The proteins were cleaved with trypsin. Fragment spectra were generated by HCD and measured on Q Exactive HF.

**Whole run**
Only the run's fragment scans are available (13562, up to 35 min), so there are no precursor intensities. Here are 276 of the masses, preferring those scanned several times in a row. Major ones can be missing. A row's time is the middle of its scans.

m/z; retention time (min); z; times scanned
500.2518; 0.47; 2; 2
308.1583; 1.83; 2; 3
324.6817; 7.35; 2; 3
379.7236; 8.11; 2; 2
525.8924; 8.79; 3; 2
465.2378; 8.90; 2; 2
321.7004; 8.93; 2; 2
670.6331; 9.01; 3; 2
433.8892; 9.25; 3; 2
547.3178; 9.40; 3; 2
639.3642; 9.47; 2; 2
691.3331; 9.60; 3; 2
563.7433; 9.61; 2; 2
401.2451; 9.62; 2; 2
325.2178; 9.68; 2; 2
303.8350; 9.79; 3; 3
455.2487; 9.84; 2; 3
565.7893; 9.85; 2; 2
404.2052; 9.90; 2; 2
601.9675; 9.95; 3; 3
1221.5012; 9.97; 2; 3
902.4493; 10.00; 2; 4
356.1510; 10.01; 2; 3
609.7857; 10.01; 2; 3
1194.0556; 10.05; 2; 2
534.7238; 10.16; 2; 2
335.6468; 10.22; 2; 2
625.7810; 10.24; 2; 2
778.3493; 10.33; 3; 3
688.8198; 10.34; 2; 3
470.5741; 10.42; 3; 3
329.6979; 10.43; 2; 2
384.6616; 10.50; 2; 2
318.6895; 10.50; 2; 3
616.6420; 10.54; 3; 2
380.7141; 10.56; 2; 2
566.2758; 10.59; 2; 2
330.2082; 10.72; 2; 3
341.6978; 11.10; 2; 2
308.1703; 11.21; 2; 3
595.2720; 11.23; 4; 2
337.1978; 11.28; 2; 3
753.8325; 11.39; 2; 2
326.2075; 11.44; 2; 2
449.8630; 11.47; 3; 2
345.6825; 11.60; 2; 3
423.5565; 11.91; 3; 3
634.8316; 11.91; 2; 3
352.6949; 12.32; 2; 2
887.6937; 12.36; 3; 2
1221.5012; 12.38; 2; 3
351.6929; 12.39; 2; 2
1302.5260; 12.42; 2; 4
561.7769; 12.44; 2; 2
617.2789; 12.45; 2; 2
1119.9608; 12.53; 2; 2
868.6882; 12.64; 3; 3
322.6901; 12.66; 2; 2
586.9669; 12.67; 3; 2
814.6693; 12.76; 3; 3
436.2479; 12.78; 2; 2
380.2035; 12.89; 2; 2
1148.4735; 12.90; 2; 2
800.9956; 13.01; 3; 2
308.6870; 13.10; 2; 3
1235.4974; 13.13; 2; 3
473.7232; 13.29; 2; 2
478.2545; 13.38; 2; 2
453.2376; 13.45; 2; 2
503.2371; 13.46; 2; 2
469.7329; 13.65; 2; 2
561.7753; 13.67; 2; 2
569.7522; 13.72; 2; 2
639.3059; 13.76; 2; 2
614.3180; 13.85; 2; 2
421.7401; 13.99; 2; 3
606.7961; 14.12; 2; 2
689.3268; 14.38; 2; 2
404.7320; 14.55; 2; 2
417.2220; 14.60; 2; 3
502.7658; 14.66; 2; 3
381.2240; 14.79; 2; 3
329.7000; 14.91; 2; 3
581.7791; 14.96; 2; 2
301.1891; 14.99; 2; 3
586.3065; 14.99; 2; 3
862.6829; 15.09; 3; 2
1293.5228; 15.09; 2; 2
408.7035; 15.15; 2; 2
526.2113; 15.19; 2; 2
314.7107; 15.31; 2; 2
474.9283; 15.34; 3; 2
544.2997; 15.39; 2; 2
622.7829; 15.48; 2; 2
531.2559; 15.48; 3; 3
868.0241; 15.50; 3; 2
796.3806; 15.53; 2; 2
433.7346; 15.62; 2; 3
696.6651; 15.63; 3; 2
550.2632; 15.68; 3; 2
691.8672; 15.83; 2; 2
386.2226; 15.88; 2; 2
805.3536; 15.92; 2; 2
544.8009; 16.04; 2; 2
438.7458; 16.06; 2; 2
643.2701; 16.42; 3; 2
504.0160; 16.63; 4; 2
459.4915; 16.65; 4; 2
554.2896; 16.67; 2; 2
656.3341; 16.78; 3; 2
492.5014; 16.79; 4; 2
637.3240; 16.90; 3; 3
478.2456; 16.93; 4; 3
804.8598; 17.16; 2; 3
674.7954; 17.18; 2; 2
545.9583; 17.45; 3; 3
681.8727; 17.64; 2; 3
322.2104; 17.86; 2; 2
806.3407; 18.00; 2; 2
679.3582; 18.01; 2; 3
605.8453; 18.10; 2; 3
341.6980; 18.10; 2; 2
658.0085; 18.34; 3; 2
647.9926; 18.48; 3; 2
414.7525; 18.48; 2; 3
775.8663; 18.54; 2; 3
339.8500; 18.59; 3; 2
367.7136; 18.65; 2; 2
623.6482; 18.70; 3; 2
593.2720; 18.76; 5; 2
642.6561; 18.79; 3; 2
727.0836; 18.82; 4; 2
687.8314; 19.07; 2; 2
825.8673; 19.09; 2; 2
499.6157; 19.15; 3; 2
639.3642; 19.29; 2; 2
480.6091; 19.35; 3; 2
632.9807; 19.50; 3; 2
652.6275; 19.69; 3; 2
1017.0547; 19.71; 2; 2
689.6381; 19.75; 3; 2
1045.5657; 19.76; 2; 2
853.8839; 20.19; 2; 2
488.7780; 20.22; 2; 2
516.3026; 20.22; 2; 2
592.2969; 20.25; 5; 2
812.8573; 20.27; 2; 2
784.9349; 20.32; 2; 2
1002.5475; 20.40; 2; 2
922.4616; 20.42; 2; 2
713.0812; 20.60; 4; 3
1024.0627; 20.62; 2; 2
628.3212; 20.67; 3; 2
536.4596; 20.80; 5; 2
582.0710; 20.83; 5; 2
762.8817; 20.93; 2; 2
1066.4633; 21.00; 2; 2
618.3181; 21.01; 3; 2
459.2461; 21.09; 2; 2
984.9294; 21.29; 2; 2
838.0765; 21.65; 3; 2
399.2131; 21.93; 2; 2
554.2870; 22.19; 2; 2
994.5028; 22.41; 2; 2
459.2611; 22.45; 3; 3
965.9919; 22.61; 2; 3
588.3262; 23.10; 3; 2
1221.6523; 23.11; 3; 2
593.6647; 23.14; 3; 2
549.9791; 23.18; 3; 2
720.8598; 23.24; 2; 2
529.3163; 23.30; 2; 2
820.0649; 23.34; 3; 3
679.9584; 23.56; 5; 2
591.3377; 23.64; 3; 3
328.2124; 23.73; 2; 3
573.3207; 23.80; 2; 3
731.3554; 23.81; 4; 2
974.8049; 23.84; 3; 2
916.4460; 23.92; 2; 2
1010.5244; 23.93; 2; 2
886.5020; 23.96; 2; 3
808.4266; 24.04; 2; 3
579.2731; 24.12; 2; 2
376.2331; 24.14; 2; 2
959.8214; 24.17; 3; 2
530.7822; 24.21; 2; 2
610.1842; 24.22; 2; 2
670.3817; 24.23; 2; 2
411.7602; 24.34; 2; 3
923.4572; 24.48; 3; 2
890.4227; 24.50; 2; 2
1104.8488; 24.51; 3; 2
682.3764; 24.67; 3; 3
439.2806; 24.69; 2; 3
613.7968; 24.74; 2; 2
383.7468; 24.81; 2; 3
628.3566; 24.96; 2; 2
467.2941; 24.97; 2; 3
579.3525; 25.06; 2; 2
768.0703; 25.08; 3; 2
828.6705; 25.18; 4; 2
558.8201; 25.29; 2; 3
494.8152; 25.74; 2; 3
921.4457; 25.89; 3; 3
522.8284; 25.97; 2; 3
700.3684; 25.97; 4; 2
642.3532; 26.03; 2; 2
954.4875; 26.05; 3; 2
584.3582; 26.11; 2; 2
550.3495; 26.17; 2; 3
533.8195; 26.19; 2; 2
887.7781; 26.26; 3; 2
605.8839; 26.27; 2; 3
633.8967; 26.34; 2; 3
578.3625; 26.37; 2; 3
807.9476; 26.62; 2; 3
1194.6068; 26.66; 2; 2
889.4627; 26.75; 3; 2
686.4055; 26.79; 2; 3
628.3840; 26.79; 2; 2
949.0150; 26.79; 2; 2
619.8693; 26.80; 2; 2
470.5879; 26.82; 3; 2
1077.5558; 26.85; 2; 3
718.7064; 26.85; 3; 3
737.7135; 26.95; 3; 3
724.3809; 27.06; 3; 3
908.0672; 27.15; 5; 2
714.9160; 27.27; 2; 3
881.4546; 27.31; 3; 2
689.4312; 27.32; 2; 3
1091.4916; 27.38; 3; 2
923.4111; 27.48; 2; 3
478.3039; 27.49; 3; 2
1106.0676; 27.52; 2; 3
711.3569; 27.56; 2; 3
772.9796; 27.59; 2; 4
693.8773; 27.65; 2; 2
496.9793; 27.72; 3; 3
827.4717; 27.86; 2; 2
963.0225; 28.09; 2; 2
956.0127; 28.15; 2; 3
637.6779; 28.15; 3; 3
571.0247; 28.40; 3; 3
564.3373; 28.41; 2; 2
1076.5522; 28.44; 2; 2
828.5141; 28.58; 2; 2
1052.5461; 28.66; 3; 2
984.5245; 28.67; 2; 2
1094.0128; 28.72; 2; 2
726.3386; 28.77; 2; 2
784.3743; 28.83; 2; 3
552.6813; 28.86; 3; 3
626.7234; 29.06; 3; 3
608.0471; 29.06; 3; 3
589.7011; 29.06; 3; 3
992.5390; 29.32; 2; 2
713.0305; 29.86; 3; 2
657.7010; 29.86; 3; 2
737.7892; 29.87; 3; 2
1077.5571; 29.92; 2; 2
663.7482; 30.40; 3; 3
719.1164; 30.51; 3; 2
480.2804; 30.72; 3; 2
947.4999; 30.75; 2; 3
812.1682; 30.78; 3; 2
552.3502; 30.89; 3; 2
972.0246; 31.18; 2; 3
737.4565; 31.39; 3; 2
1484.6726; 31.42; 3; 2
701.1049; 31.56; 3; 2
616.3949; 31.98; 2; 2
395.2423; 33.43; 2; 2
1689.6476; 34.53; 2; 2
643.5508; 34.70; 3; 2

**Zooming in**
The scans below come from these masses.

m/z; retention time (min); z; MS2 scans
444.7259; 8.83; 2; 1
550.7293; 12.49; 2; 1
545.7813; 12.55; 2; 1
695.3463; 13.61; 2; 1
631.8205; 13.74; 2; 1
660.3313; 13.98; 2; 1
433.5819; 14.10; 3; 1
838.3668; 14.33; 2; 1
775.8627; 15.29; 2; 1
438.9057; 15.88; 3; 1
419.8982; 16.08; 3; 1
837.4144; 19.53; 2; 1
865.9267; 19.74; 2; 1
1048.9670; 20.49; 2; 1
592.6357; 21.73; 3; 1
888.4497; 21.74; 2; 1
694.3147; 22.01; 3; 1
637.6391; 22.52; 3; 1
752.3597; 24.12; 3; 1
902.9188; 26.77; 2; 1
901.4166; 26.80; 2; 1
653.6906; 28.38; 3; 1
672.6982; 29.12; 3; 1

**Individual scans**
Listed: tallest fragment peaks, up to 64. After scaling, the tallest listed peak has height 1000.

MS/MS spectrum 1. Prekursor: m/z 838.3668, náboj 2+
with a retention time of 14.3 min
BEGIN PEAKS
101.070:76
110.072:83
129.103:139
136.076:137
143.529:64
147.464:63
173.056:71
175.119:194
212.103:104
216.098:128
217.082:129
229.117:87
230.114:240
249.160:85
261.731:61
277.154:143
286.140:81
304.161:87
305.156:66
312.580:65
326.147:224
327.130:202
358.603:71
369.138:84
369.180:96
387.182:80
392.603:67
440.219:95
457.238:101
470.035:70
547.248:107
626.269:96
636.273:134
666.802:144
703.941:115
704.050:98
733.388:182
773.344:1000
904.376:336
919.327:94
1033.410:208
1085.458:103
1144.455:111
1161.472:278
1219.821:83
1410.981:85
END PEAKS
Explained peaks: 175.12 (y1 +R), 304.16 (y2 +E), 547.25 (y4 +NE), 773.34 (y6 +PE), 904.38 (y7 +M), 1033.41 (y8 +E), 1161.47 (y9 +Q), 286.14 (b3 +LGD), 387.18 (b4 +T), 1144.46 (y9-NH3), 636.27 (y10-H2O 2+), 369.18 (b4-H2O), 626.27 (b6-NH3), 173.06 (internal-GD), 212.10 (internal-TQ-H2O), 217.08 (internal-DT), 230.11 (internal-TQ), 101.07 (immonium Q)
Candidate: LGDTQQEMPENEER (0.99)

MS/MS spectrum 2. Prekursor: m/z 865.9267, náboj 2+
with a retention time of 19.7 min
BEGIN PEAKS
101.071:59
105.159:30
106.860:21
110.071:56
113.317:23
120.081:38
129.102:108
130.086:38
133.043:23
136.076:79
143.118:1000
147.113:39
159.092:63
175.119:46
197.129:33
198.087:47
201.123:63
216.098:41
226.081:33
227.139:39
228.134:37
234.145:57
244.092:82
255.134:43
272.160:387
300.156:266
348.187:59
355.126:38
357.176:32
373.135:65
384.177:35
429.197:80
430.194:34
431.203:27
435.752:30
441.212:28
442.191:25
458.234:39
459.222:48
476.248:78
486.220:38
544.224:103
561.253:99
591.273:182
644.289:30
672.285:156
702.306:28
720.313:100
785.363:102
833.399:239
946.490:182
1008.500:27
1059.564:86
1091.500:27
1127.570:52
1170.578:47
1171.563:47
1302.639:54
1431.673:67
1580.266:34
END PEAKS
Explained peaks: 147.11 (y1 +K), 234.15 (y2 +S), 348.19 (y3 +N), 476.25 (y4 +Q), 591.27 (y5 +D), 720.31 (y6 +E), 833.40 (y7 +L), 946.49 (y8 +I), 1059.56 (y9 +I), 1302.64 (y11 +DQ), 300.16 (b2 +[Carbamidomethyl]-LE), 429.20 (b3 +E), 544.22 (b4 +D), 672.29 (b5 +Q), 785.36 (b6 +I), 129.10 (y1-H2O), 130.09 (y1-NH3), 458.23 (y4-H2O), 459.22 (y4-NH3), 702.31 (y6-H2O), 143.12 (a1), 272.16 (a2), 644.29 (a5), 216.10 (internal-DQ-CO), 244.09 (internal-DQ), 355.13 (internal-EDQ-H2O), 357.18 (internal-DQI), 373.14 (internal-EDQ), 486.22 (internal-EDQI), 101.07 (immonium Q)
Candidate: [Carbamidomethyl]-LEEDQIILEDQNSK (0.65); else LE[Carbamidomethyl]EDQIILEDQNSK (0.05); else something else (0.30)
Positional isomers that this scan does not fully resolve.

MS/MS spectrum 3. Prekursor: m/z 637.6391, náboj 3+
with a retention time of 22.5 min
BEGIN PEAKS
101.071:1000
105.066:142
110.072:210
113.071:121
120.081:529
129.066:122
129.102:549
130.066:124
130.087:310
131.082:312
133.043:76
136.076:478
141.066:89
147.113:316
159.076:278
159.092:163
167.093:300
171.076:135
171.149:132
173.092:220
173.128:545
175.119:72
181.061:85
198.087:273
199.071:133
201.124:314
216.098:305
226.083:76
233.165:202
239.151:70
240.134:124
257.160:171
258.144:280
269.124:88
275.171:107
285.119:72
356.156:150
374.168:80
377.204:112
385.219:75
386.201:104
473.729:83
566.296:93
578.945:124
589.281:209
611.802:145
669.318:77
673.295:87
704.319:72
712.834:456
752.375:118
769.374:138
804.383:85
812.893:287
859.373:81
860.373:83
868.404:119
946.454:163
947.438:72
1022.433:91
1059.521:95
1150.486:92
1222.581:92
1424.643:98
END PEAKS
Explained peaks: 147.11 (y1 +K), 275.17 (y2 +Q), 566.30 (y4 +YQ), 752.38 (y5 +W), 946.45 (y6 +H[Carbamidomethyl]), 473.73 (y6 2+), 1059.52 (y7 +L), 611.80 (y8 2+ +Y), 669.32 (y9 2+ +D), 1424.64 (y10 +S), 712.83 (y10 2+), 769.37 (y11 2+ +I), 812.89 (y12 2+ +S), 159.08 (b2 +AS), 374.17 (b4 +QS), 129.10 (y1-H2O), 130.09 (y1-NH3), 257.16 (y2-H2O), 258.14 (y2-NH3), 385.22 (y3-H2O), 386.20 (y3-NH3), 704.32 (y10-NH3 2+), 804.38 (y12-NH3 2+), 868.40 (y13-NH3 2+), 141.07 (b2-H2O), 269.12 (b3-H2O), 356.16 (b4-H2O), 947.44 (b9-H2O), 131.08 (a2), 173.13 (internal-SI-CO), 198.09 (internal-SQ-H2O), 201.12 (internal-SI), 216.10 (internal-SQ), 101.07 (immonium Q), 110.07 (immonium H), 136.08 (immonium Y), 159.09 (immonium W)
Candidate: ASQSISDYLH[Carbamidomethyl]WYQQK (0.90)

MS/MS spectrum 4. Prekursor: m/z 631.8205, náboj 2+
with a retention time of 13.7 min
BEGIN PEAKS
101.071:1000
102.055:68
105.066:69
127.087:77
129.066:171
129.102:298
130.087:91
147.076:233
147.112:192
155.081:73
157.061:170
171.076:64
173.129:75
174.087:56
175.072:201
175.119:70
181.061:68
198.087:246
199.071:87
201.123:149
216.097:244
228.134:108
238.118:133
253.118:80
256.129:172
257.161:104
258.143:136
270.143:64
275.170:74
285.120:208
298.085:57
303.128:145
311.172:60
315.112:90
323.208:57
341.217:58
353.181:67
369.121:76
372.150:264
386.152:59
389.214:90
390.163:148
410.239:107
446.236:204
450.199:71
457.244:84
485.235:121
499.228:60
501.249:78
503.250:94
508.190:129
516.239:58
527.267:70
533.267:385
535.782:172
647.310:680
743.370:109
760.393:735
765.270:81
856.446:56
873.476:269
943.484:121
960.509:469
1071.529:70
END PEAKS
Explained peaks: 147.11 (y1 +K), 275.17 (y2 +Q), 389.21 (y3 +N), 446.24 (y4 +G), 533.27 (y5 +S), 647.31 (y6 +N), 760.39 (y7 +L), 873.48 (y8 +L), 960.51 (y9 +S), 175.07 (b2 +SS), 303.13 (b3 +Q), 390.16 (b4 +S), 503.25 (b5 +L), 129.10 (y1-H2O), 130.09 (y1-NH3), 257.16 (y2-H2O), 258.14 (y2-NH3), 516.24 (y5-NH3), 743.37 (y7-NH3), 856.45 (y8-NH3), 943.48 (y9-NH3), 1071.53 (y10-NH3), 535.78 (y10-H2O 2+), 157.06 (b2-H2O), 285.12 (b3-H2O), 372.15 (b4-H2O), 485.24 (b5-H2O), 147.08 (a2), 173.13 (internal-SL-CO), 198.09 (internal-SQ-H2O), 201.12 (internal-SL), 216.10 (internal-SQ), 228.13 (internal-LN), 341.22 (internal-LLN), 101.07 (immonium Q)
Candidate: SSQSLLNSGNQK (0.99)

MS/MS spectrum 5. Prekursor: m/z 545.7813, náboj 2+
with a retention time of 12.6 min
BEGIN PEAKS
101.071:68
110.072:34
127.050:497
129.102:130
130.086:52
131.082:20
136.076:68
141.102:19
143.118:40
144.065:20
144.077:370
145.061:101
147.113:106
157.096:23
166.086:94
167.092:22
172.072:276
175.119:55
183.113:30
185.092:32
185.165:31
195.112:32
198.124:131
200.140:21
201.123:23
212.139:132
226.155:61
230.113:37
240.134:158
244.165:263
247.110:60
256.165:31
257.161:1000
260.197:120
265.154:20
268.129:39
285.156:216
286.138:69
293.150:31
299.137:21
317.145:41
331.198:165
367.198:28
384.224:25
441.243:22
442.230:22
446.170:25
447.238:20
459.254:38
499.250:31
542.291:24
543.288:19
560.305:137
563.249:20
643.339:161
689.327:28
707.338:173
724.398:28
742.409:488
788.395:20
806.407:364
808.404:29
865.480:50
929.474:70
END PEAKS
Explained peaks: 147.11 (y1 +K), 244.17 (y2 +P), 331.20 (y3 +S), 459.25 (y4 +Q), 560.31 (y5 +T), 707.34 (y6 +M[Oxidation]), 806.41 (y7 +V), 172.07 (b2 +GN), 285.16 (b3 +I), 384.22 (b4 +V), 129.10 (y1-H2O), 130.09 (y1-NH3), 226.16 (y2-H2O), 441.24 (y4-H2O), 442.23 (y4-NH3), 542.29 (y5-H2O), 643.34 (y6-CH4SO), 689.33 (y6-H2O), 742.41 (y7-CH4SO), 788.40 (y7-H2O), 268.13 (b3-NH3), 367.20 (b4-NH3), 144.08 (a2), 257.16 (a3), 157.10 (internal-SP-CO), 185.09 (internal-SP), 230.11 (internal-TQ), 247.11 (internal-VM[Oxidation]), 299.14 (internal-TQS-H2O), 317.15 (internal-TQS), 101.07 (immonium Q)
Candidate: GNIVM[Oxidation]TQSPK (0.99)

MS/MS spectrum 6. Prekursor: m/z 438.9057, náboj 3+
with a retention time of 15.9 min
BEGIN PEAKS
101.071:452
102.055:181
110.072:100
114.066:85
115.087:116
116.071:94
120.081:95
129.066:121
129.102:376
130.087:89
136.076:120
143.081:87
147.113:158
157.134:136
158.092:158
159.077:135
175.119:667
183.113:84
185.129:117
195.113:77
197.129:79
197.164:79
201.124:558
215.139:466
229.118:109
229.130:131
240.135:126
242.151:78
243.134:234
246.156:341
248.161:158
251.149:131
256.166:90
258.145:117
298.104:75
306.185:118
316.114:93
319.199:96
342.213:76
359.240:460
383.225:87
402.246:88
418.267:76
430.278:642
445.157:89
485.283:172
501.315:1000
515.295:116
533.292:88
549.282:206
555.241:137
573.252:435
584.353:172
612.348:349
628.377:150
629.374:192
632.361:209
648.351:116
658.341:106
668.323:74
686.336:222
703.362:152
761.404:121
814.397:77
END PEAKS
Explained peaks: 175.12 (y1 +R), 246.16 (y2 +A), 359.24 (y3 +L), 430.28 (y4 +A), 501.32 (y5 +A), 629.37 (y6 +Q), 258.15 (b2 +KE), 573.25 (b4 +EE[Carbamidomethyl]), 686.34 (b5 +L), 814.40 (b6 +Q), 158.09 (y1-NH3), 229.13 (y2-NH3), 342.21 (y3-NH3), 612.35 (y6-NH3), 240.14 (b2-H2O), 555.24 (b4-H2O), 668.32 (b5-H2O), 658.34 (a5), 115.09 (internal-AA-CO), 143.08 (internal-AA), 157.13 (internal-AL-CO), 185.13 (internal-AL), 242.15 (internal-LQ), 256.17 (internal-AAL), 298.10 (internal-EE[Carbamidomethyl]-H2O), 316.11 (internal-EE[Carbamidomethyl]), 445.16 (internal-EEE[Carbamidomethyl]), 101.07 (immonium Q), 102.06 (immonium E)
Candidate: KEEE[Carbamidomethyl]LQAALAR (0.40); else KEE[Carbamidomethyl]ELQAALAR (0.35); else something else (0.25)
Positional isomers that this scan does not fully resolve.

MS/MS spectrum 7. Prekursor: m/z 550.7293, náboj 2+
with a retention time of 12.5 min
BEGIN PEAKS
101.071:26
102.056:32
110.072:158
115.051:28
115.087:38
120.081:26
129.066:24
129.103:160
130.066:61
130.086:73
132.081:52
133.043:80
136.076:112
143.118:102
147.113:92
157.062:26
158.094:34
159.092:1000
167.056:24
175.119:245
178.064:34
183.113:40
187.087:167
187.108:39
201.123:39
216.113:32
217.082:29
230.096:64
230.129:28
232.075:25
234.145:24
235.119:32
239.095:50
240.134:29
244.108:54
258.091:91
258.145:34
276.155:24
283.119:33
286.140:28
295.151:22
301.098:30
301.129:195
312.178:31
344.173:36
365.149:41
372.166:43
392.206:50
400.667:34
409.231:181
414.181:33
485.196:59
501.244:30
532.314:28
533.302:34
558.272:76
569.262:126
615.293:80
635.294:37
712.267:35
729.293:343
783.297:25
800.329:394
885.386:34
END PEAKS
Explained peaks: 175.12 (y1 +R), 312.18 (y2 +H), 409.23 (y3 +P), 569.26 (y4 +C[Carbamidomethyl]), 729.29 (y5 +C[Carbamidomethyl]), 365.15 (y5 2+), 800.33 (y6 +A), 400.67 (y6 2+), 115.05 (b2 +GG), 301.13 (b3 +W), 372.17 (b4 +A), 158.09 (y1-NH3), 295.15 (y2-NH3), 392.21 (y3-NH3), 712.27 (y5-NH3), 783.30 (y6-NH3), 485.20 (y7-NH3 2+), 283.12 (b3-H2O), 344.17 (a4), 216.11 (internal-GW-CO), 230.10 (internal-C[Carbamidomethyl]P-CO), 232.08 (internal-AC[Carbamidomethyl]), 235.12 (internal-PH), 244.11 (internal-GW), 258.09 (internal-C[Carbamidomethyl]P), 110.07 (immonium H), 133.04 (immonium C(cam)), 159.09 (immonium W)
Candidate: GGWAC[Carbamidomethyl]C[Carbamidomethyl]PHR (0.99)

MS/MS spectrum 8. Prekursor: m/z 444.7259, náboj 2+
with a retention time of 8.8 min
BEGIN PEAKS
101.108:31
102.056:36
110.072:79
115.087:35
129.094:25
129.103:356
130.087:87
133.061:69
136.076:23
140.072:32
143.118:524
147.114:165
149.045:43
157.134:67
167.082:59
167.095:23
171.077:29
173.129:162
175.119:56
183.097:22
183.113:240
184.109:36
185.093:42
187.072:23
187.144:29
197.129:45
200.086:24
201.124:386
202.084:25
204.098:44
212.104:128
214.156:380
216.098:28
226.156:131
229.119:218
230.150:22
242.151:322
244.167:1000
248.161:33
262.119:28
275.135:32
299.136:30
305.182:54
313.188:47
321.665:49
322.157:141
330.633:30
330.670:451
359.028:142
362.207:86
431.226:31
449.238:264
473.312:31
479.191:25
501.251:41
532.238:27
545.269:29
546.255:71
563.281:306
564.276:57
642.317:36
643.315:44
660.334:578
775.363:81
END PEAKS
Explained peaks: 147.11 (y1 +K), 248.16 (y2 +T), 305.18 (y3 +G), 362.21 (y4 +G), 449.24 (y5 +S), 563.28 (y6 +N), 660.33 (y7 +P), 330.67 (y7 2+), 775.36 (y8 +D), 229.12 (b2 +ID), 129.10 (y1-H2O), 130.09 (y1-NH3), 230.15 (y2-H2O), 431.23 (y5-H2O), 545.27 (y6-H2O), 546.26 (y6-NH3), 642.32 (y7-H2O), 321.67 (y7-H2O 2+), 322.16 (y7-NH3 2+), 201.12 (a2), 184.11 (internal-PN-CO), 202.08 (internal-NS), 212.10 (internal-PN), 216.10 (internal-GGT), 299.14 (internal-PNS), 101.11 (immonium K)
Candidate: IDPNSGGTK (0.99)

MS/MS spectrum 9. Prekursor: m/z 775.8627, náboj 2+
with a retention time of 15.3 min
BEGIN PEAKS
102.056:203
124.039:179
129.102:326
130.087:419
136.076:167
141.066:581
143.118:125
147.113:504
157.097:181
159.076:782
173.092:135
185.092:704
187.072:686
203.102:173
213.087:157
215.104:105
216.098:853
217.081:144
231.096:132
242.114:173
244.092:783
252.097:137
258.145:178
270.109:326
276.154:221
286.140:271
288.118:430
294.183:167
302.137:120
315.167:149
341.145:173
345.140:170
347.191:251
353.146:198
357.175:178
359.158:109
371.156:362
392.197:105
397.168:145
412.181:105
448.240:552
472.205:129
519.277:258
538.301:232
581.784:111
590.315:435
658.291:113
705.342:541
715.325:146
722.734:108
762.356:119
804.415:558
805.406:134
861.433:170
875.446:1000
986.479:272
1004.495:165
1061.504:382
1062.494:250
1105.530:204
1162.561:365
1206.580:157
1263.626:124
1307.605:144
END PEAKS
Explained peaks: 147.11 (y1 +K), 276.15 (y2 +E), 347.19 (y3 +A), 448.24 (y4 +T), 519.28 (y5 +A), 590.32 (y6 +A), 705.34 (y7 +D), 804.42 (y8 +V), 875.45 (y9 +A), 1061.50 (y10 +E[Carbamidomethyl]), 1162.56 (y11 +T), 581.78 (y11 2+), 187.07 (b2 +GE), 288.12 (b3 +T), 129.10 (y1-H2O), 130.09 (y1-NH3), 258.15 (y2-H2O), 270.11 (b3-H2O), 371.16 (b4-H2O), 472.21 (b5-H2O), 159.08 (a2), 173.09 (internal-AT), 185.09 (internal-TT-H2O), 203.10 (internal-TT), 213.09 (internal-ET-H2O), 215.10 (internal-VD), 231.10 (internal-ET), 286.14 (internal-AVD), 302.14 (internal-TAE), 315.17 (internal-AATA), 341.15 (internal-TE[Carbamidomethyl]A-H2O), 357.18 (internal-E[Carbamidomethyl]AV), 359.16 (internal-TE[Carbamidomethyl]A), 102.06 (immonium E)
Candidate: GETTTE[Carbamidomethyl]AVDAATAEK (0.75); else something else (0.25)

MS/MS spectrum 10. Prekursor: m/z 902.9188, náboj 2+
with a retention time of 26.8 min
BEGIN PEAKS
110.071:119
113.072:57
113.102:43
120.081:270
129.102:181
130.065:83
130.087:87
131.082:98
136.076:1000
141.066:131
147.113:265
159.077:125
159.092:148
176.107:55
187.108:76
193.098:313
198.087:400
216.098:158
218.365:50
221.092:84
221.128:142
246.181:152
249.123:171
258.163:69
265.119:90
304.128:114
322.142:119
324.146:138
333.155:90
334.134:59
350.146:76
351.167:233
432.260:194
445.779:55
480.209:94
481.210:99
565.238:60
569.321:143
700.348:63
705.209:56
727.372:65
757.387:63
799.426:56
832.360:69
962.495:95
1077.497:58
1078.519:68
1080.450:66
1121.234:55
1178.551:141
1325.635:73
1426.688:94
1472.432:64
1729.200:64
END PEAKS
Explained peaks: 147.11 (y1 +K), 246.18 (y2 +V), 432.26 (y3 +W), 569.32 (y4 +H), 700.35 (y5 +M), 799.43 (y6 +V), 962.50 (y7 +Y), 1178.55 (y9 +TS[Formyl]), 1325.64 (y10 +F), 1426.69 (y11 +T), 159.08 (b2 +AS), 216.10 (b3 +G), 480.21 (b5 +YT), 129.10 (y1-H2O), 130.09 (y1-NH3), 141.07 (b2-H2O), 198.09 (b3-H2O), 131.08 (a2), 193.10 (internal-GY-CO), 221.09 (internal-GY), 221.13 (internal-TF-CO), 249.12 (internal-TF), 265.12 (internal-YT), 304.13 (internal-GYT-H2O), 322.14 (internal-GYT), 324.15 (internal-HW), 110.07 (immonium H), 120.08 (immonium F), 136.08 (immonium Y), 159.09 (immonium W)
Candidate: ASGYTFTS[Formyl]YVMHWVK (0.60); else ASGYTFT[Formyl]SYVMHWVK (0.30)
Positional isomers that this scan does not fully resolve.

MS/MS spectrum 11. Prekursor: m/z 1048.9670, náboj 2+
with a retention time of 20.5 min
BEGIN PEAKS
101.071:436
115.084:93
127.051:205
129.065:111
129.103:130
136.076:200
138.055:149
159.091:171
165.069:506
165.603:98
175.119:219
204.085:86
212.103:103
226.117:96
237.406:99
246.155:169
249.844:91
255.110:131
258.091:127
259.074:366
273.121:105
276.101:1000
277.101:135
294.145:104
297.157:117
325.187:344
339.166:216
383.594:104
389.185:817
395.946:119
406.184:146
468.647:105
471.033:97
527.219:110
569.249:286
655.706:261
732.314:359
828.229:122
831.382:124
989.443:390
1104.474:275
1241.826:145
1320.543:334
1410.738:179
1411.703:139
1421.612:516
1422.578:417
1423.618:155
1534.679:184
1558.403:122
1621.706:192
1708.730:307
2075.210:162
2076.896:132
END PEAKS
Explained peaks: 175.12 (y1 +R), 246.16 (y2 +A), 406.18 (y3 +C[Carbamidomethyl]), 569.25 (y4 +Y), 732.31 (y5 +Y), 831.38 (y6 +V), 989.44 (y8 +SA), 1104.47 (y9 +D), 1320.54 (y11 +SE), 1421.61 (y12 +T), 1534.68 (y13 +L), 1621.71 (y14 +S), 1708.73 (y15 +S), 276.10 (b2 +M[Oxidation]Q), 389.19 (b3 +L), 212.10 (b2-CH4SO), 258.09 (b2-H2O), 259.07 (b2-NH3), 325.19 (b3-CH4SO), 101.07 (immonium Q), 136.08 (immonium Y)
Candidate: M[Oxidation]QLSSLTSEDSAVYYC[Carbamidomethyl]AR (0.99)

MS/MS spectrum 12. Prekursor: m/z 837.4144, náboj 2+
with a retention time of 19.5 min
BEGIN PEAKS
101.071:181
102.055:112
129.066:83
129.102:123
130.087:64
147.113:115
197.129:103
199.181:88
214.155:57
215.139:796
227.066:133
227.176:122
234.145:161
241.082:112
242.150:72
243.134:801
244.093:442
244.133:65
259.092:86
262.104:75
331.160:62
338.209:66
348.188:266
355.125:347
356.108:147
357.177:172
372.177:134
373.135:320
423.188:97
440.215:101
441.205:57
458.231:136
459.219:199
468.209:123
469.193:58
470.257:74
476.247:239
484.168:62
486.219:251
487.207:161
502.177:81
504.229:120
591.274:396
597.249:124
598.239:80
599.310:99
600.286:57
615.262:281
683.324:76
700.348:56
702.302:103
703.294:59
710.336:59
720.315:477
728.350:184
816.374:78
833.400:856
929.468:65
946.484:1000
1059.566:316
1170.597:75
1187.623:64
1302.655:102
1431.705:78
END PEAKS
Explained peaks: 147.11 (y1 +K), 234.15 (y2 +S), 348.19 (y3 +N), 476.25 (y4 +Q), 591.27 (y5 +D), 720.32 (y6 +E), 833.40 (y7 +L), 946.48 (y8 +I), 1059.57 (y9 +I), 1187.62 (y10 +Q), 1302.66 (y11 +D), 1431.71 (y12 +E), 243.13 (b2 +LE), 372.18 (b3 +E), 487.21 (b4 +D), 615.26 (b5 +Q), 728.35 (b6 +I), 129.10 (y1-H2O), 130.09 (y1-NH3), 331.16 (y3-NH3), 458.23 (y4-H2O), 459.22 (y4-NH3), 702.30 (y6-H2O), 703.29 (y6-NH3), 816.37 (y7-NH3), 1170.60 (y10-NH3), 469.19 (b4-H2O), 597.25 (b5-H2O), 598.24 (b5-NH3), 710.34 (b6-H2O), 215.14 (a2), 700.35 (a6), 199.18 (internal-II-CO), 214.16 (internal-QI-CO), 227.18 (internal-II), 241.08 (internal-EE-H2O), 242.15 (internal-QI), 244.09 (internal-DQ), 259.09 (internal-EE), 355.13 (internal-EDQ-H2O), 357.18 (internal-DQI), 373.14 (internal-EDQ), 486.22 (internal-EDQI), 502.18 (internal-EEDQ), 101.07 (immonium Q), 102.06 (immonium E)
Candidate: LEEDQIILEDQNSK (0.99)

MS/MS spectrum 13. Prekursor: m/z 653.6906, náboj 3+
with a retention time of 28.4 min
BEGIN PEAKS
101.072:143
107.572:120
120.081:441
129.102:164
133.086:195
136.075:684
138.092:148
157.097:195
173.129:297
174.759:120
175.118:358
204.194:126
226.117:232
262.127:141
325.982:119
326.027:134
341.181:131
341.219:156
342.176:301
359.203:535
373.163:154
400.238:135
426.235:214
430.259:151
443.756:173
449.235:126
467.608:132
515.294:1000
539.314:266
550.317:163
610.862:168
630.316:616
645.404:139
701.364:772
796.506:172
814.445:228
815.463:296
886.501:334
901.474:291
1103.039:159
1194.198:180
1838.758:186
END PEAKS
Explained peaks: 175.12 (y1 +R), 359.20 (y3 +PS), 515.29 (y5 +GV), 630.32 (y6 +D), 701.36 (y7 +A), 814.45 (y8 +L), 901.47 (y9 +S), 426.24 (b4), 539.31 (b5 +L), 815.46 (b7 +IY), 886.50 (b8 +A), 342.18 (y3-NH3), 157.10 (a2), 226.12 (internal-PQ), 341.18 (internal-GVPS), 101.07 (immonium Q), 136.08 (immonium Y)
Candidate: SPQLLIYAATSLADGVPSR (0.99)

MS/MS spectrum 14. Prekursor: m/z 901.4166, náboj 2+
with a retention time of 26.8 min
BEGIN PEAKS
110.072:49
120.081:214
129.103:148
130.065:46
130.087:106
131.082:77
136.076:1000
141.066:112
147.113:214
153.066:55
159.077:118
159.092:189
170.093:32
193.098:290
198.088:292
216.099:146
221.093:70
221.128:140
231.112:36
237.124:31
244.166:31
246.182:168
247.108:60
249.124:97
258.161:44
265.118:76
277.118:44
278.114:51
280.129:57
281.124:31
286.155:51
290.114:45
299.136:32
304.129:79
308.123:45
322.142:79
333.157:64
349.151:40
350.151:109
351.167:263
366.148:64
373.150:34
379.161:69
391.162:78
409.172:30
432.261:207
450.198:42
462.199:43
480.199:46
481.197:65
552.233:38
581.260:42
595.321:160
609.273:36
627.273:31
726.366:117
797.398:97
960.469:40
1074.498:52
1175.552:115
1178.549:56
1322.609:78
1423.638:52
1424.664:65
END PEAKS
Explained peaks: 147.11 (y1 +K), 246.18 (y2 +V), 432.26 (y3 +W), 1074.50 (y8), 1175.55 (y9 +T), 1322.61 (y10 +F), 159.08 (b2 +AS), 216.10 (b3 +G), 379.16 (b4 +Y), 627.27 (b6 +TF), 129.10 (y1-H2O), 130.09 (y1-NH3), 141.07 (b2-H2O), 198.09 (b3-H2O), 462.20 (b5-H2O), 609.27 (b6-H2O), 131.08 (a2), 351.17 (a4), 193.10 (internal-GY-CO), 221.09 (internal-GY), 221.13 (internal-TF-CO), 231.11 (internal-TF-H2O), 237.12 (internal-YT-CO), 247.11 (internal-YT-H2O), 249.12 (internal-TF), 258.16 (internal-WV-CO), 265.12 (internal-YT), 286.16 (internal-WV), 290.11 (internal-SGY-H2O), 304.13 (internal-GYT-H2O), 308.12 (internal-SGY), 322.14 (internal-GYT), 409.17 (internal-SGYT), 110.07 (immonium H), 120.08 (immonium F), 136.08 (immonium Y), 159.09 (immonium W)
Candidate: ASGYTFTDH[Oxidation]IM[Oxidation]NWVK (0.60); else ASGYTFTDHIM[Oxidation]NW[Oxidation]VK (0.10); else something else (0.30)
Positional isomers that this scan does not fully resolve.

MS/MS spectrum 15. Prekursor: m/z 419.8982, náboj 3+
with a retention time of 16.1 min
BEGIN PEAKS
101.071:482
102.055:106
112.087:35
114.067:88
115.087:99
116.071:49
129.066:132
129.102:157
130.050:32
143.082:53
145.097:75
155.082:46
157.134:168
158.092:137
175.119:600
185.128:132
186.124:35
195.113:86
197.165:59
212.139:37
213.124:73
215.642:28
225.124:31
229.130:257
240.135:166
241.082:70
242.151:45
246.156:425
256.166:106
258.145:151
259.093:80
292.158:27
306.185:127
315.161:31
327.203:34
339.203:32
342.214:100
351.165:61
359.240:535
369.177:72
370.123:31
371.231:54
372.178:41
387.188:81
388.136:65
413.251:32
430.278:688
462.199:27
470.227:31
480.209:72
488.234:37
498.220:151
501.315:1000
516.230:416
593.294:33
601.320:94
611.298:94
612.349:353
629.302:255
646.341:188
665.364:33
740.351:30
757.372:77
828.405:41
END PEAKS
Explained peaks: 175.12 (y1 +R), 246.16 (y2 +A), 359.24 (y3 +L), 430.28 (y4 +A), 215.64 (y4 2+), 501.32 (y5 +A), 258.15 (b2 +KE), 387.19 (b3 +E), 516.23 (b4 +E), 315.16 (b5 2+ +L), 757.37 (b6 +Q), 828.41 (b7 +A), 158.09 (y1-NH3), 229.13 (y2-NH3), 342.21 (y3-NH3), 413.25 (y4-NH3), 612.35 (y6-NH3), 240.14 (b2-H2O), 369.18 (b3-H2O), 498.22 (b4-H2O), 611.30 (b5-H2O), 740.35 (b6-NH3), 488.23 (a4), 115.09 (internal-AA-CO), 143.08 (internal-AA), 157.13 (internal-AL-CO), 185.13 (internal-AL), 241.08 (internal-EE-H2O), 242.15 (internal-LQ), 256.17 (internal-AAL), 259.09 (internal-EE), 327.20 (internal-AALA), 370.12 (internal-EEE-H2O), 372.18 (internal-EEL), 388.14 (internal-EEE), 101.07 (immonium Q), 102.06 (immonium E), 112.09 (immonium R-NH3)
Candidate: KEEELQAALAR (0.99)

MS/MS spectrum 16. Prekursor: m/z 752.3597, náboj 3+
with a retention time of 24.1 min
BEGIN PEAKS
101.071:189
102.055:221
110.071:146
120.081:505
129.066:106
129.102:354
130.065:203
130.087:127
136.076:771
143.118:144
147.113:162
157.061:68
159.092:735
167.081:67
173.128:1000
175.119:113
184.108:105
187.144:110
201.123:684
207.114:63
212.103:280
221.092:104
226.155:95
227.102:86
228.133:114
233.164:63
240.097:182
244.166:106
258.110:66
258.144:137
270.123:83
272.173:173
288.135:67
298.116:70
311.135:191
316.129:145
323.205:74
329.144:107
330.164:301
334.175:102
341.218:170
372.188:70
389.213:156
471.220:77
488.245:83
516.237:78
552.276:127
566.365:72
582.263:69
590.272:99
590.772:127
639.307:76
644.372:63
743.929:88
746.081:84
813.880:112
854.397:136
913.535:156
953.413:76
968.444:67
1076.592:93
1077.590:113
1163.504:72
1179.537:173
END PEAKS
Explained peaks: 147.11 (y1 +K), 389.21 (y3 +NQ), 552.28 (y4 +Y), 639.31 (y5 +S), 854.40 (y8 +GGT), 968.44 (y9 +N), 1179.54 (y11 +PN), 590.27 (y11 2+), 813.88 (y15 2+), 201.12 (b2 +SL), 330.16 (b3 +E), 516.24 (b4 +W), 129.10 (y1-H2O), 130.09 (y1-NH3), 258.14 (y2-NH3), 372.19 (y3-NH3), 173.13 (a2), 184.11 (internal-NP-CO), 212.10 (internal-NP), 221.09 (internal-GY), 228.13 (internal-IN), 288.14 (internal-EW-CO), 298.12 (internal-EW-H2O), 316.13 (internal-EW), 334.18 (internal-IGY), 101.07 (immonium Q), 102.06 (immonium E), 136.08 (immonium Y), 159.09 (immonium W), 590.77 (y11 2+ M+1)
Candidate: SLEWIGYINPNNGGTSYNQK (0.99)

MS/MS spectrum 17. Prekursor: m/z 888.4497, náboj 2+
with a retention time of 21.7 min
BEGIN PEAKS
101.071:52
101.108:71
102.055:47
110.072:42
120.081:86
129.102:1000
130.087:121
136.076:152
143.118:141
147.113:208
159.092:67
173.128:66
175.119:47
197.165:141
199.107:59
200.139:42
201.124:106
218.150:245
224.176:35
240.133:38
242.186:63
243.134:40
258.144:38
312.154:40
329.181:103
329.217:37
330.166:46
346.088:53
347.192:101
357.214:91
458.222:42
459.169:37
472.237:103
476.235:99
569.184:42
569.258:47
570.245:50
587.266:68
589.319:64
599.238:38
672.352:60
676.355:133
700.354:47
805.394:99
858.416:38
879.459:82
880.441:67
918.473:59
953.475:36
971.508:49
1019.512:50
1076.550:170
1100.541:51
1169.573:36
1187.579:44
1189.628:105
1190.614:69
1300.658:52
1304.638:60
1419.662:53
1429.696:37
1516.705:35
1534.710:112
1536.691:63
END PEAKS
Explained peaks: 147.11 (y1 +K), 218.15 (y2 +A), 347.19 (y3 +E), 476.24 (y4 +E), 589.32 (y5 +L), 676.36 (y6 +S), 805.39 (y7 +E), 918.47 (y8 +I), 1019.51 (y9 +T), 1076.55 (y10 +G), 1189.63 (y11 +L), 1304.64 (y12 +D), 1419.66 (y13 +D), 1534.71 (y14 +D), 242.19 (b2 +KI), 357.21 (b3 +D), 472.24 (b4 +D), 587.27 (b5 +D), 700.35 (b6 +L), 858.42 (b8 +GT), 971.51 (b9 +I), 1100.54 (b10 +E), 1187.58 (b11 +S), 1300.66 (b12 +L), 1429.70 (b13 +E), 129.10 (y1-H2O), 130.09 (y1-NH3), 200.14 (y2-H2O), 201.12 (y2-NH3), 329.18 (y3-H2O), 330.17 (y3-NH3), 458.22 (y4-H2O), 1516.71 (y14-H2O), 224.18 (b2-H2O), 569.26 (b5-H2O), 570.25 (b5-NH3), 953.48 (b9-H2O), 1169.57 (b11-H2O), 101.11 (a1), 329.22 (a3), 672.35 (a6), 879.46 (precursor-H2O 2+), 243.13 (internal-IE), 346.09 (internal-DDD), 459.17 (internal-IDDD), 102.06 (immonium E)
Candidate: KIDDDLGTIESLEEAK (0.99)

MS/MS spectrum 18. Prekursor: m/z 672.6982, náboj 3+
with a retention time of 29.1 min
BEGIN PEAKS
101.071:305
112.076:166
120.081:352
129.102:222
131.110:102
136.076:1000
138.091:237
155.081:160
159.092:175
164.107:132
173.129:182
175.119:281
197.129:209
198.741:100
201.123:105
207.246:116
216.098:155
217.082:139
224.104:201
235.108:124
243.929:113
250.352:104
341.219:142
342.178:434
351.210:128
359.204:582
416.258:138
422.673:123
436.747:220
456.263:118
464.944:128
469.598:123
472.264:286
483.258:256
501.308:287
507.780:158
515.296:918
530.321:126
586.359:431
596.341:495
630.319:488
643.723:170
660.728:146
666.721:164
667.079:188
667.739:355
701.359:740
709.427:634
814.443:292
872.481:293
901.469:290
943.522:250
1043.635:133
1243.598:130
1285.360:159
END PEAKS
Against scan 13, the neutral mass is about 57.02 Da heavier. Shared peaks include that scan's y1, y3, y5, y6, y7, y8 and y9. Shifted by that mass: scan 13's b4 to 483.26, b5 to 596.34, b7 to 872.48, b8 to 943.52.
Explained peaks: 175.12 (y1 +R), 359.20 (y3 +PS), 515.30 (y5 +GV), 630.32 (y6 +D), 701.36 (y7 +A), 814.44 (y8 +L), 901.47 (y9 +S), 483.26 (b4), 596.34 (b5 +L), 709.43 (b6 +I), 872.48 (b7 +Y), 943.52 (b8 +A), 224.10 (b2-H2O), 342.18 (a3), 173.13 (internal-SL-CO), 197.13 (internal-VP), 201.12 (internal-SL), 235.11 (internal-YA), 101.07 (immonium Q), 136.08 (immonium Y)
Candidate: [Carbamidomethyl]-SPQLLIYAATSLADGVPSR (0.65); else something else (0.35)

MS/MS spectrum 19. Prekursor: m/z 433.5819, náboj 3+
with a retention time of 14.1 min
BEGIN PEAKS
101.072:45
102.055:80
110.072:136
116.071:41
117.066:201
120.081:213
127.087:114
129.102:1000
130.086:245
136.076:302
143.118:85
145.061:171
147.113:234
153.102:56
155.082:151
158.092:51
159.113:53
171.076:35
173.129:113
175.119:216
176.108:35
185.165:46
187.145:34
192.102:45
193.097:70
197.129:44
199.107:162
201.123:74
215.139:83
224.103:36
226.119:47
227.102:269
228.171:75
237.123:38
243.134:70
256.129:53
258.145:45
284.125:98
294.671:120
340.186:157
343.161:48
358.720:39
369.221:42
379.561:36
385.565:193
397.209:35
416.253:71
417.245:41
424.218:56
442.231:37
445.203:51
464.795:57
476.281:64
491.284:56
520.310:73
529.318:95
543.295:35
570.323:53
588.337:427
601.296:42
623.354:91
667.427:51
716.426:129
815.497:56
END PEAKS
Explained peaks: 147.11 (y1 +K), 491.28 (y5), 588.34 (y6 +P), 294.67 (y6 2+), 716.43 (y7 +K), 358.72 (y7 2+), 815.50 (y8 +V), 464.80 (y9 2+ +L), 529.32 (y10 2+ +E), 385.57 (y11 3+ +P), 145.06 (b2 +SG), 129.10 (y1-H2O), 130.09 (y1-NH3), 228.17 (y2-H2O), 416.25 (y4-H2O), 570.32 (y6-H2O), 520.31 (y10-H2O 2+), 224.10 (b3-H2O), 117.07 (a2), 256.13 (internal-PGT), 284.13 (internal-GPE), 340.19 (internal-PEL), 343.16 (internal-PGTS), 397.21 (internal-GPEL), 442.23 (internal-PGTSV), 102.06 (immonium E)
Candidate: SGPELVKPGTSVK (0.99)

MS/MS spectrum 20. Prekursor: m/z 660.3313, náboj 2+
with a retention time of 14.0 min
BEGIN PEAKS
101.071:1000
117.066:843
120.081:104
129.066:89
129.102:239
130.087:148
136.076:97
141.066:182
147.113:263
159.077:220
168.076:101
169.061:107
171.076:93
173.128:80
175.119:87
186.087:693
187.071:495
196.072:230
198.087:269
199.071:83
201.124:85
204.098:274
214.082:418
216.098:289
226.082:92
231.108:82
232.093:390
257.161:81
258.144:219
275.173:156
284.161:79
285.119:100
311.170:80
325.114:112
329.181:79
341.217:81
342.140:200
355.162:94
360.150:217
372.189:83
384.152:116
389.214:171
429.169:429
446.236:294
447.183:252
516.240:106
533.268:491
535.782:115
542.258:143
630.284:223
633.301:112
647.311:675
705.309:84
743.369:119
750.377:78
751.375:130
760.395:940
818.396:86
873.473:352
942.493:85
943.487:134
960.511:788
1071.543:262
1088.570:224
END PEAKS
Compared with scan 4, this peptide measures about 57.02 Da heavier. Shared peaks include scan 4's y2, y3, y4, y5, y6, y7, y8 and y9. Shifted by that mass: scan 4's b2 to 232.09, b3 to 360.15, b4 to 447.18.
Explained peaks: 147.11 (y1 +K), 275.17 (y2 +Q), 389.21 (y3 +N), 446.24 (y4 +G), 533.27 (y5 +S), 647.31 (y6 +N), 760.40 (y7 +L), 873.47 (y8 +L), 960.51 (y9 +S), 1088.57 (y10 +Q), 232.09 (b2 +[Carbamidomethyl]-SS), 360.15 (b3 +Q), 447.18 (b4 +S), 129.10 (y1-H2O), 130.09 (y1-NH3), 257.16 (y2-H2O), 258.14 (y2-NH3), 372.19 (y3-NH3), 516.24 (y5-NH3), 630.28 (y6-NH3), 743.37 (y7-NH3), 942.49 (y9-H2O), 943.49 (y9-NH3), 1071.54 (y10-NH3), 535.78 (y10-H2O 2+), 214.08 (b2-H2O), 342.14 (b3-H2O), 429.17 (b4-H2O), 542.26 (b5-H2O), 117.07 (a1), 204.10 (a2), 173.13 (internal-SL-CO), 198.09 (internal-SQ-H2O), 201.12 (internal-SL), 216.10 (internal-SQ), 311.17 (internal-QSL-H2O), 329.18 (internal-QSL), 341.22 (internal-LLN), 101.07 (immonium Q)
Candidate: [Carbamidomethyl]-SSQSLLNSGNQK (0.75); else something else (0.25)

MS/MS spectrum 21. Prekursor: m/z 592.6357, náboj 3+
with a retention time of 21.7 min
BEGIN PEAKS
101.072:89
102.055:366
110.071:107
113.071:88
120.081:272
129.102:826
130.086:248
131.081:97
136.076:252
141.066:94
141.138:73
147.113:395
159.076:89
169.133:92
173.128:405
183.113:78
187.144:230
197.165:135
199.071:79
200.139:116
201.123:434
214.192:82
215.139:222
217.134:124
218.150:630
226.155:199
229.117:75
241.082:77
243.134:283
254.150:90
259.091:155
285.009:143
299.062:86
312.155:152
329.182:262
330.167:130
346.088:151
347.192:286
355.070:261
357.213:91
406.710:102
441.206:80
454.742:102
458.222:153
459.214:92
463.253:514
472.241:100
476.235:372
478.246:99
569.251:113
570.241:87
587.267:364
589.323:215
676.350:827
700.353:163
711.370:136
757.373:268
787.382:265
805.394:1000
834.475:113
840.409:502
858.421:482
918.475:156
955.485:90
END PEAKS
The same neutral mass as scan 17, at another charge and at about the same time. Shared peaks include that scan's y1, y2, y3, y4, y5, y6, y7 and y8.
Explained peaks: 147.11 (y1 +K), 218.15 (y2 +A), 347.19 (y3 +E), 476.24 (y4 +E), 589.32 (y5 +L), 676.35 (y6 +S), 805.39 (y7 +E), 918.48 (y8 +I), 357.21 (b3 +KID), 472.24 (b4 +D), 587.27 (b5 +D), 700.35 (b6 +L), 757.37 (b7 +G), 858.42 (b8 +T), 129.10 (y1-H2O), 130.09 (y1-NH3), 200.14 (y2-H2O), 201.12 (y2-NH3), 329.18 (y3-H2O), 330.17 (y3-NH3), 458.22 (y4-H2O), 787.38 (y7-H2O), 569.25 (b5-H2O), 570.24 (b5-NH3), 840.41 (b8-H2O), 214.19 (a2), 131.08 (internal-GT-CO), 141.07 (internal-GT-H2O), 159.08 (internal-GT), 187.14 (internal-TI-CO), 215.14 (internal-TI), 229.12 (internal-ID), 241.08 (internal-EE-H2O), 243.13 (internal-IE), 259.09 (internal-EE), 346.09 (internal-DDD), 102.06 (immonium E)
Candidate: KIDDDLGTIESLEEAK (0.99)

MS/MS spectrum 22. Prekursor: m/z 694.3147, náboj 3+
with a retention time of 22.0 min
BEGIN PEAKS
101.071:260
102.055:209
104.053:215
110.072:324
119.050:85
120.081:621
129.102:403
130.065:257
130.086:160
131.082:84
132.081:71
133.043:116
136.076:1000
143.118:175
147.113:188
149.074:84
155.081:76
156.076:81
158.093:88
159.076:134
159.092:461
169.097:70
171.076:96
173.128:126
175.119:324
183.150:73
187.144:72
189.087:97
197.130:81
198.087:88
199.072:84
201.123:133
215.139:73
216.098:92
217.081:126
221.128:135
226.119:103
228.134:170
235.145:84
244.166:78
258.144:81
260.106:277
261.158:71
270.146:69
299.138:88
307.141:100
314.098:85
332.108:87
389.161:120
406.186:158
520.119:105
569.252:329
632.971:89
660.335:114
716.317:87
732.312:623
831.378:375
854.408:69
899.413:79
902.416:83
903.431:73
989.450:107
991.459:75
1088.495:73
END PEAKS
Against scan 11, the neutral mass is about 16.00 Da lighter. The peaks in common include that scan's y1, y3, y4, y5, y6 and y8. Moved by the same mass: scan 11's b2 to 260.11.
Explained peaks: 175.12 (y1 +R), 406.19 (y3 +C[Carbamidomethyl]A), 569.25 (y4 +Y), 732.31 (y5 +Y), 831.38 (y6 +V), 902.42 (y7 +A), 989.45 (y8 +S), 260.11 (b2 +MQ), 660.34 (b6), 158.09 (y1-NH3), 389.16 (y3-NH3), 258.14 (internal-SAV), 314.10 (internal-SED-H2O), 332.11 (internal-SED), 101.07 (immonium Q), 102.06 (immonium E), 104.05 (immonium M), 133.04 (immonium C(cam)), 136.08 (immonium Y)
Candidate: MQLSSLTSEDSAVYYC[Carbamidomethyl]AR (0.99)

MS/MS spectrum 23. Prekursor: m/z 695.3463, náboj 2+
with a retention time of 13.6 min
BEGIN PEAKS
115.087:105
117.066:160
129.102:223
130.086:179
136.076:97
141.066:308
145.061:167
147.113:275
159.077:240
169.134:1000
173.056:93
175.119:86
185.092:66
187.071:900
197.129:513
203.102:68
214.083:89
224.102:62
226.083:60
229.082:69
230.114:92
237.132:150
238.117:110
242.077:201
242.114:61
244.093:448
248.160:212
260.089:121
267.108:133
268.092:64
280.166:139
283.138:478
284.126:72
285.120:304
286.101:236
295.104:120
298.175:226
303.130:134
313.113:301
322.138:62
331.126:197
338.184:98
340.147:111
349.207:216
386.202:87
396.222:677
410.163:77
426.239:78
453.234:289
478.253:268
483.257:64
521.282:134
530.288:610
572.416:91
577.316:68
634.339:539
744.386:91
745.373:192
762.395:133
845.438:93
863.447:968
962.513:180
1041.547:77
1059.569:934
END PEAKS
Explained peaks: 147.11 (y1 +K), 248.16 (y2 +T), 349.21 (y3 +T), 478.25 (y4 +E), 577.32 (y5 +V), 634.34 (y6 +G), 762.40 (y7 +Q), 863.45 (y8 +T), 962.51 (y9 +V), 1059.57 (y10 +P), 530.29 (y10 2+), 187.07 (b2 +AD), 244.09 (b3 +G), 331.13 (b4 +S), 129.10 (y1-H2O), 130.09 (y1-NH3), 744.39 (y7-H2O), 745.37 (y7-NH3), 845.44 (y8-H2O), 1041.55 (y10-H2O), 521.28 (y10-H2O 2+), 226.08 (b3-H2O), 313.11 (b4-H2O), 410.16 (b5-H2O), 159.08 (a2), 303.13 (a4), 117.07 (internal-GS-CO), 145.06 (internal-GS), 169.13 (internal-PV-CO), 173.06 (internal-DG), 185.09 (internal-SP), 197.13 (internal-PV), 203.10 (internal-TT), 224.10 (internal-GSP-H2O), 230.11 (internal-TQ), 242.08 (internal-DGS-H2O), 242.11 (internal-GSP), 260.09 (internal-DGS), 280.17 (internal-PVT-H2O), 298.18 (internal-PVT), 386.20 (internal-VTQG), 483.26 (internal-PVTQG)
Candidate: ADGSPVTQGVETTK (0.99)

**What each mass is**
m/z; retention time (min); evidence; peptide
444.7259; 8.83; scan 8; IDPNSGGTK
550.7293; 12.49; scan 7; GGWAC[Carbamidomethyl]C[Carbamidomethyl]PHR
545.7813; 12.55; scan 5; GNIVM[Oxidation]TQSPK
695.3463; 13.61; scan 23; ADGSPVTQGVETTK
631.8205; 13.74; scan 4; SSQSLLNSGNQK
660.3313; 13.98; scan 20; [Carbamidomethyl]-SSQSLLNSGNQK (uncertain)
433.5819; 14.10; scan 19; SGPELVKPGTSVK
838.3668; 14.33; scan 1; LGDTQQEMPENEER
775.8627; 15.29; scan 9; GETTTE[Carbamidomethyl]AVDAATAEK (uncertain)
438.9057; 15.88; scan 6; KEEE[Carbamidomethyl]LQAALAR (only a guess)
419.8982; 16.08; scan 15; KEEELQAALAR
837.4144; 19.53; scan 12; LEEDQIILEDQNSK
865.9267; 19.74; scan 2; [Carbamidomethyl]-LEEDQIILEDQNSK (uncertain)
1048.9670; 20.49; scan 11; M[Oxidation]QLSSLTSEDSAVYYC[Carbamidomethyl]AR
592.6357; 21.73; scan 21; KIDDDLGTIESLEEAK
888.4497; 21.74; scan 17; KIDDDLGTIESLEEAK
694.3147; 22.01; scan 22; MQLSSLTSEDSAVYYC[Carbamidomethyl]AR
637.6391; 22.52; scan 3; ASQSISDYLH[Carbamidomethyl]WYQQK
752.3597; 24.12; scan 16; SLEWIGYINPNNGGTSYNQK
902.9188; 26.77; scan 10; ASGYTFTS[Formyl]YVMHWVK (site uncertain)
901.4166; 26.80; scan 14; ASGYTFTDH[Oxidation]IM[Oxidation]NWVK (uncertain)
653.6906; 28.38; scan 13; SPQLLIYAATSLADGVPSR
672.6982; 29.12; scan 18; [Carbamidomethyl]-SPQLLIYAATSLADGVPSR (uncertain)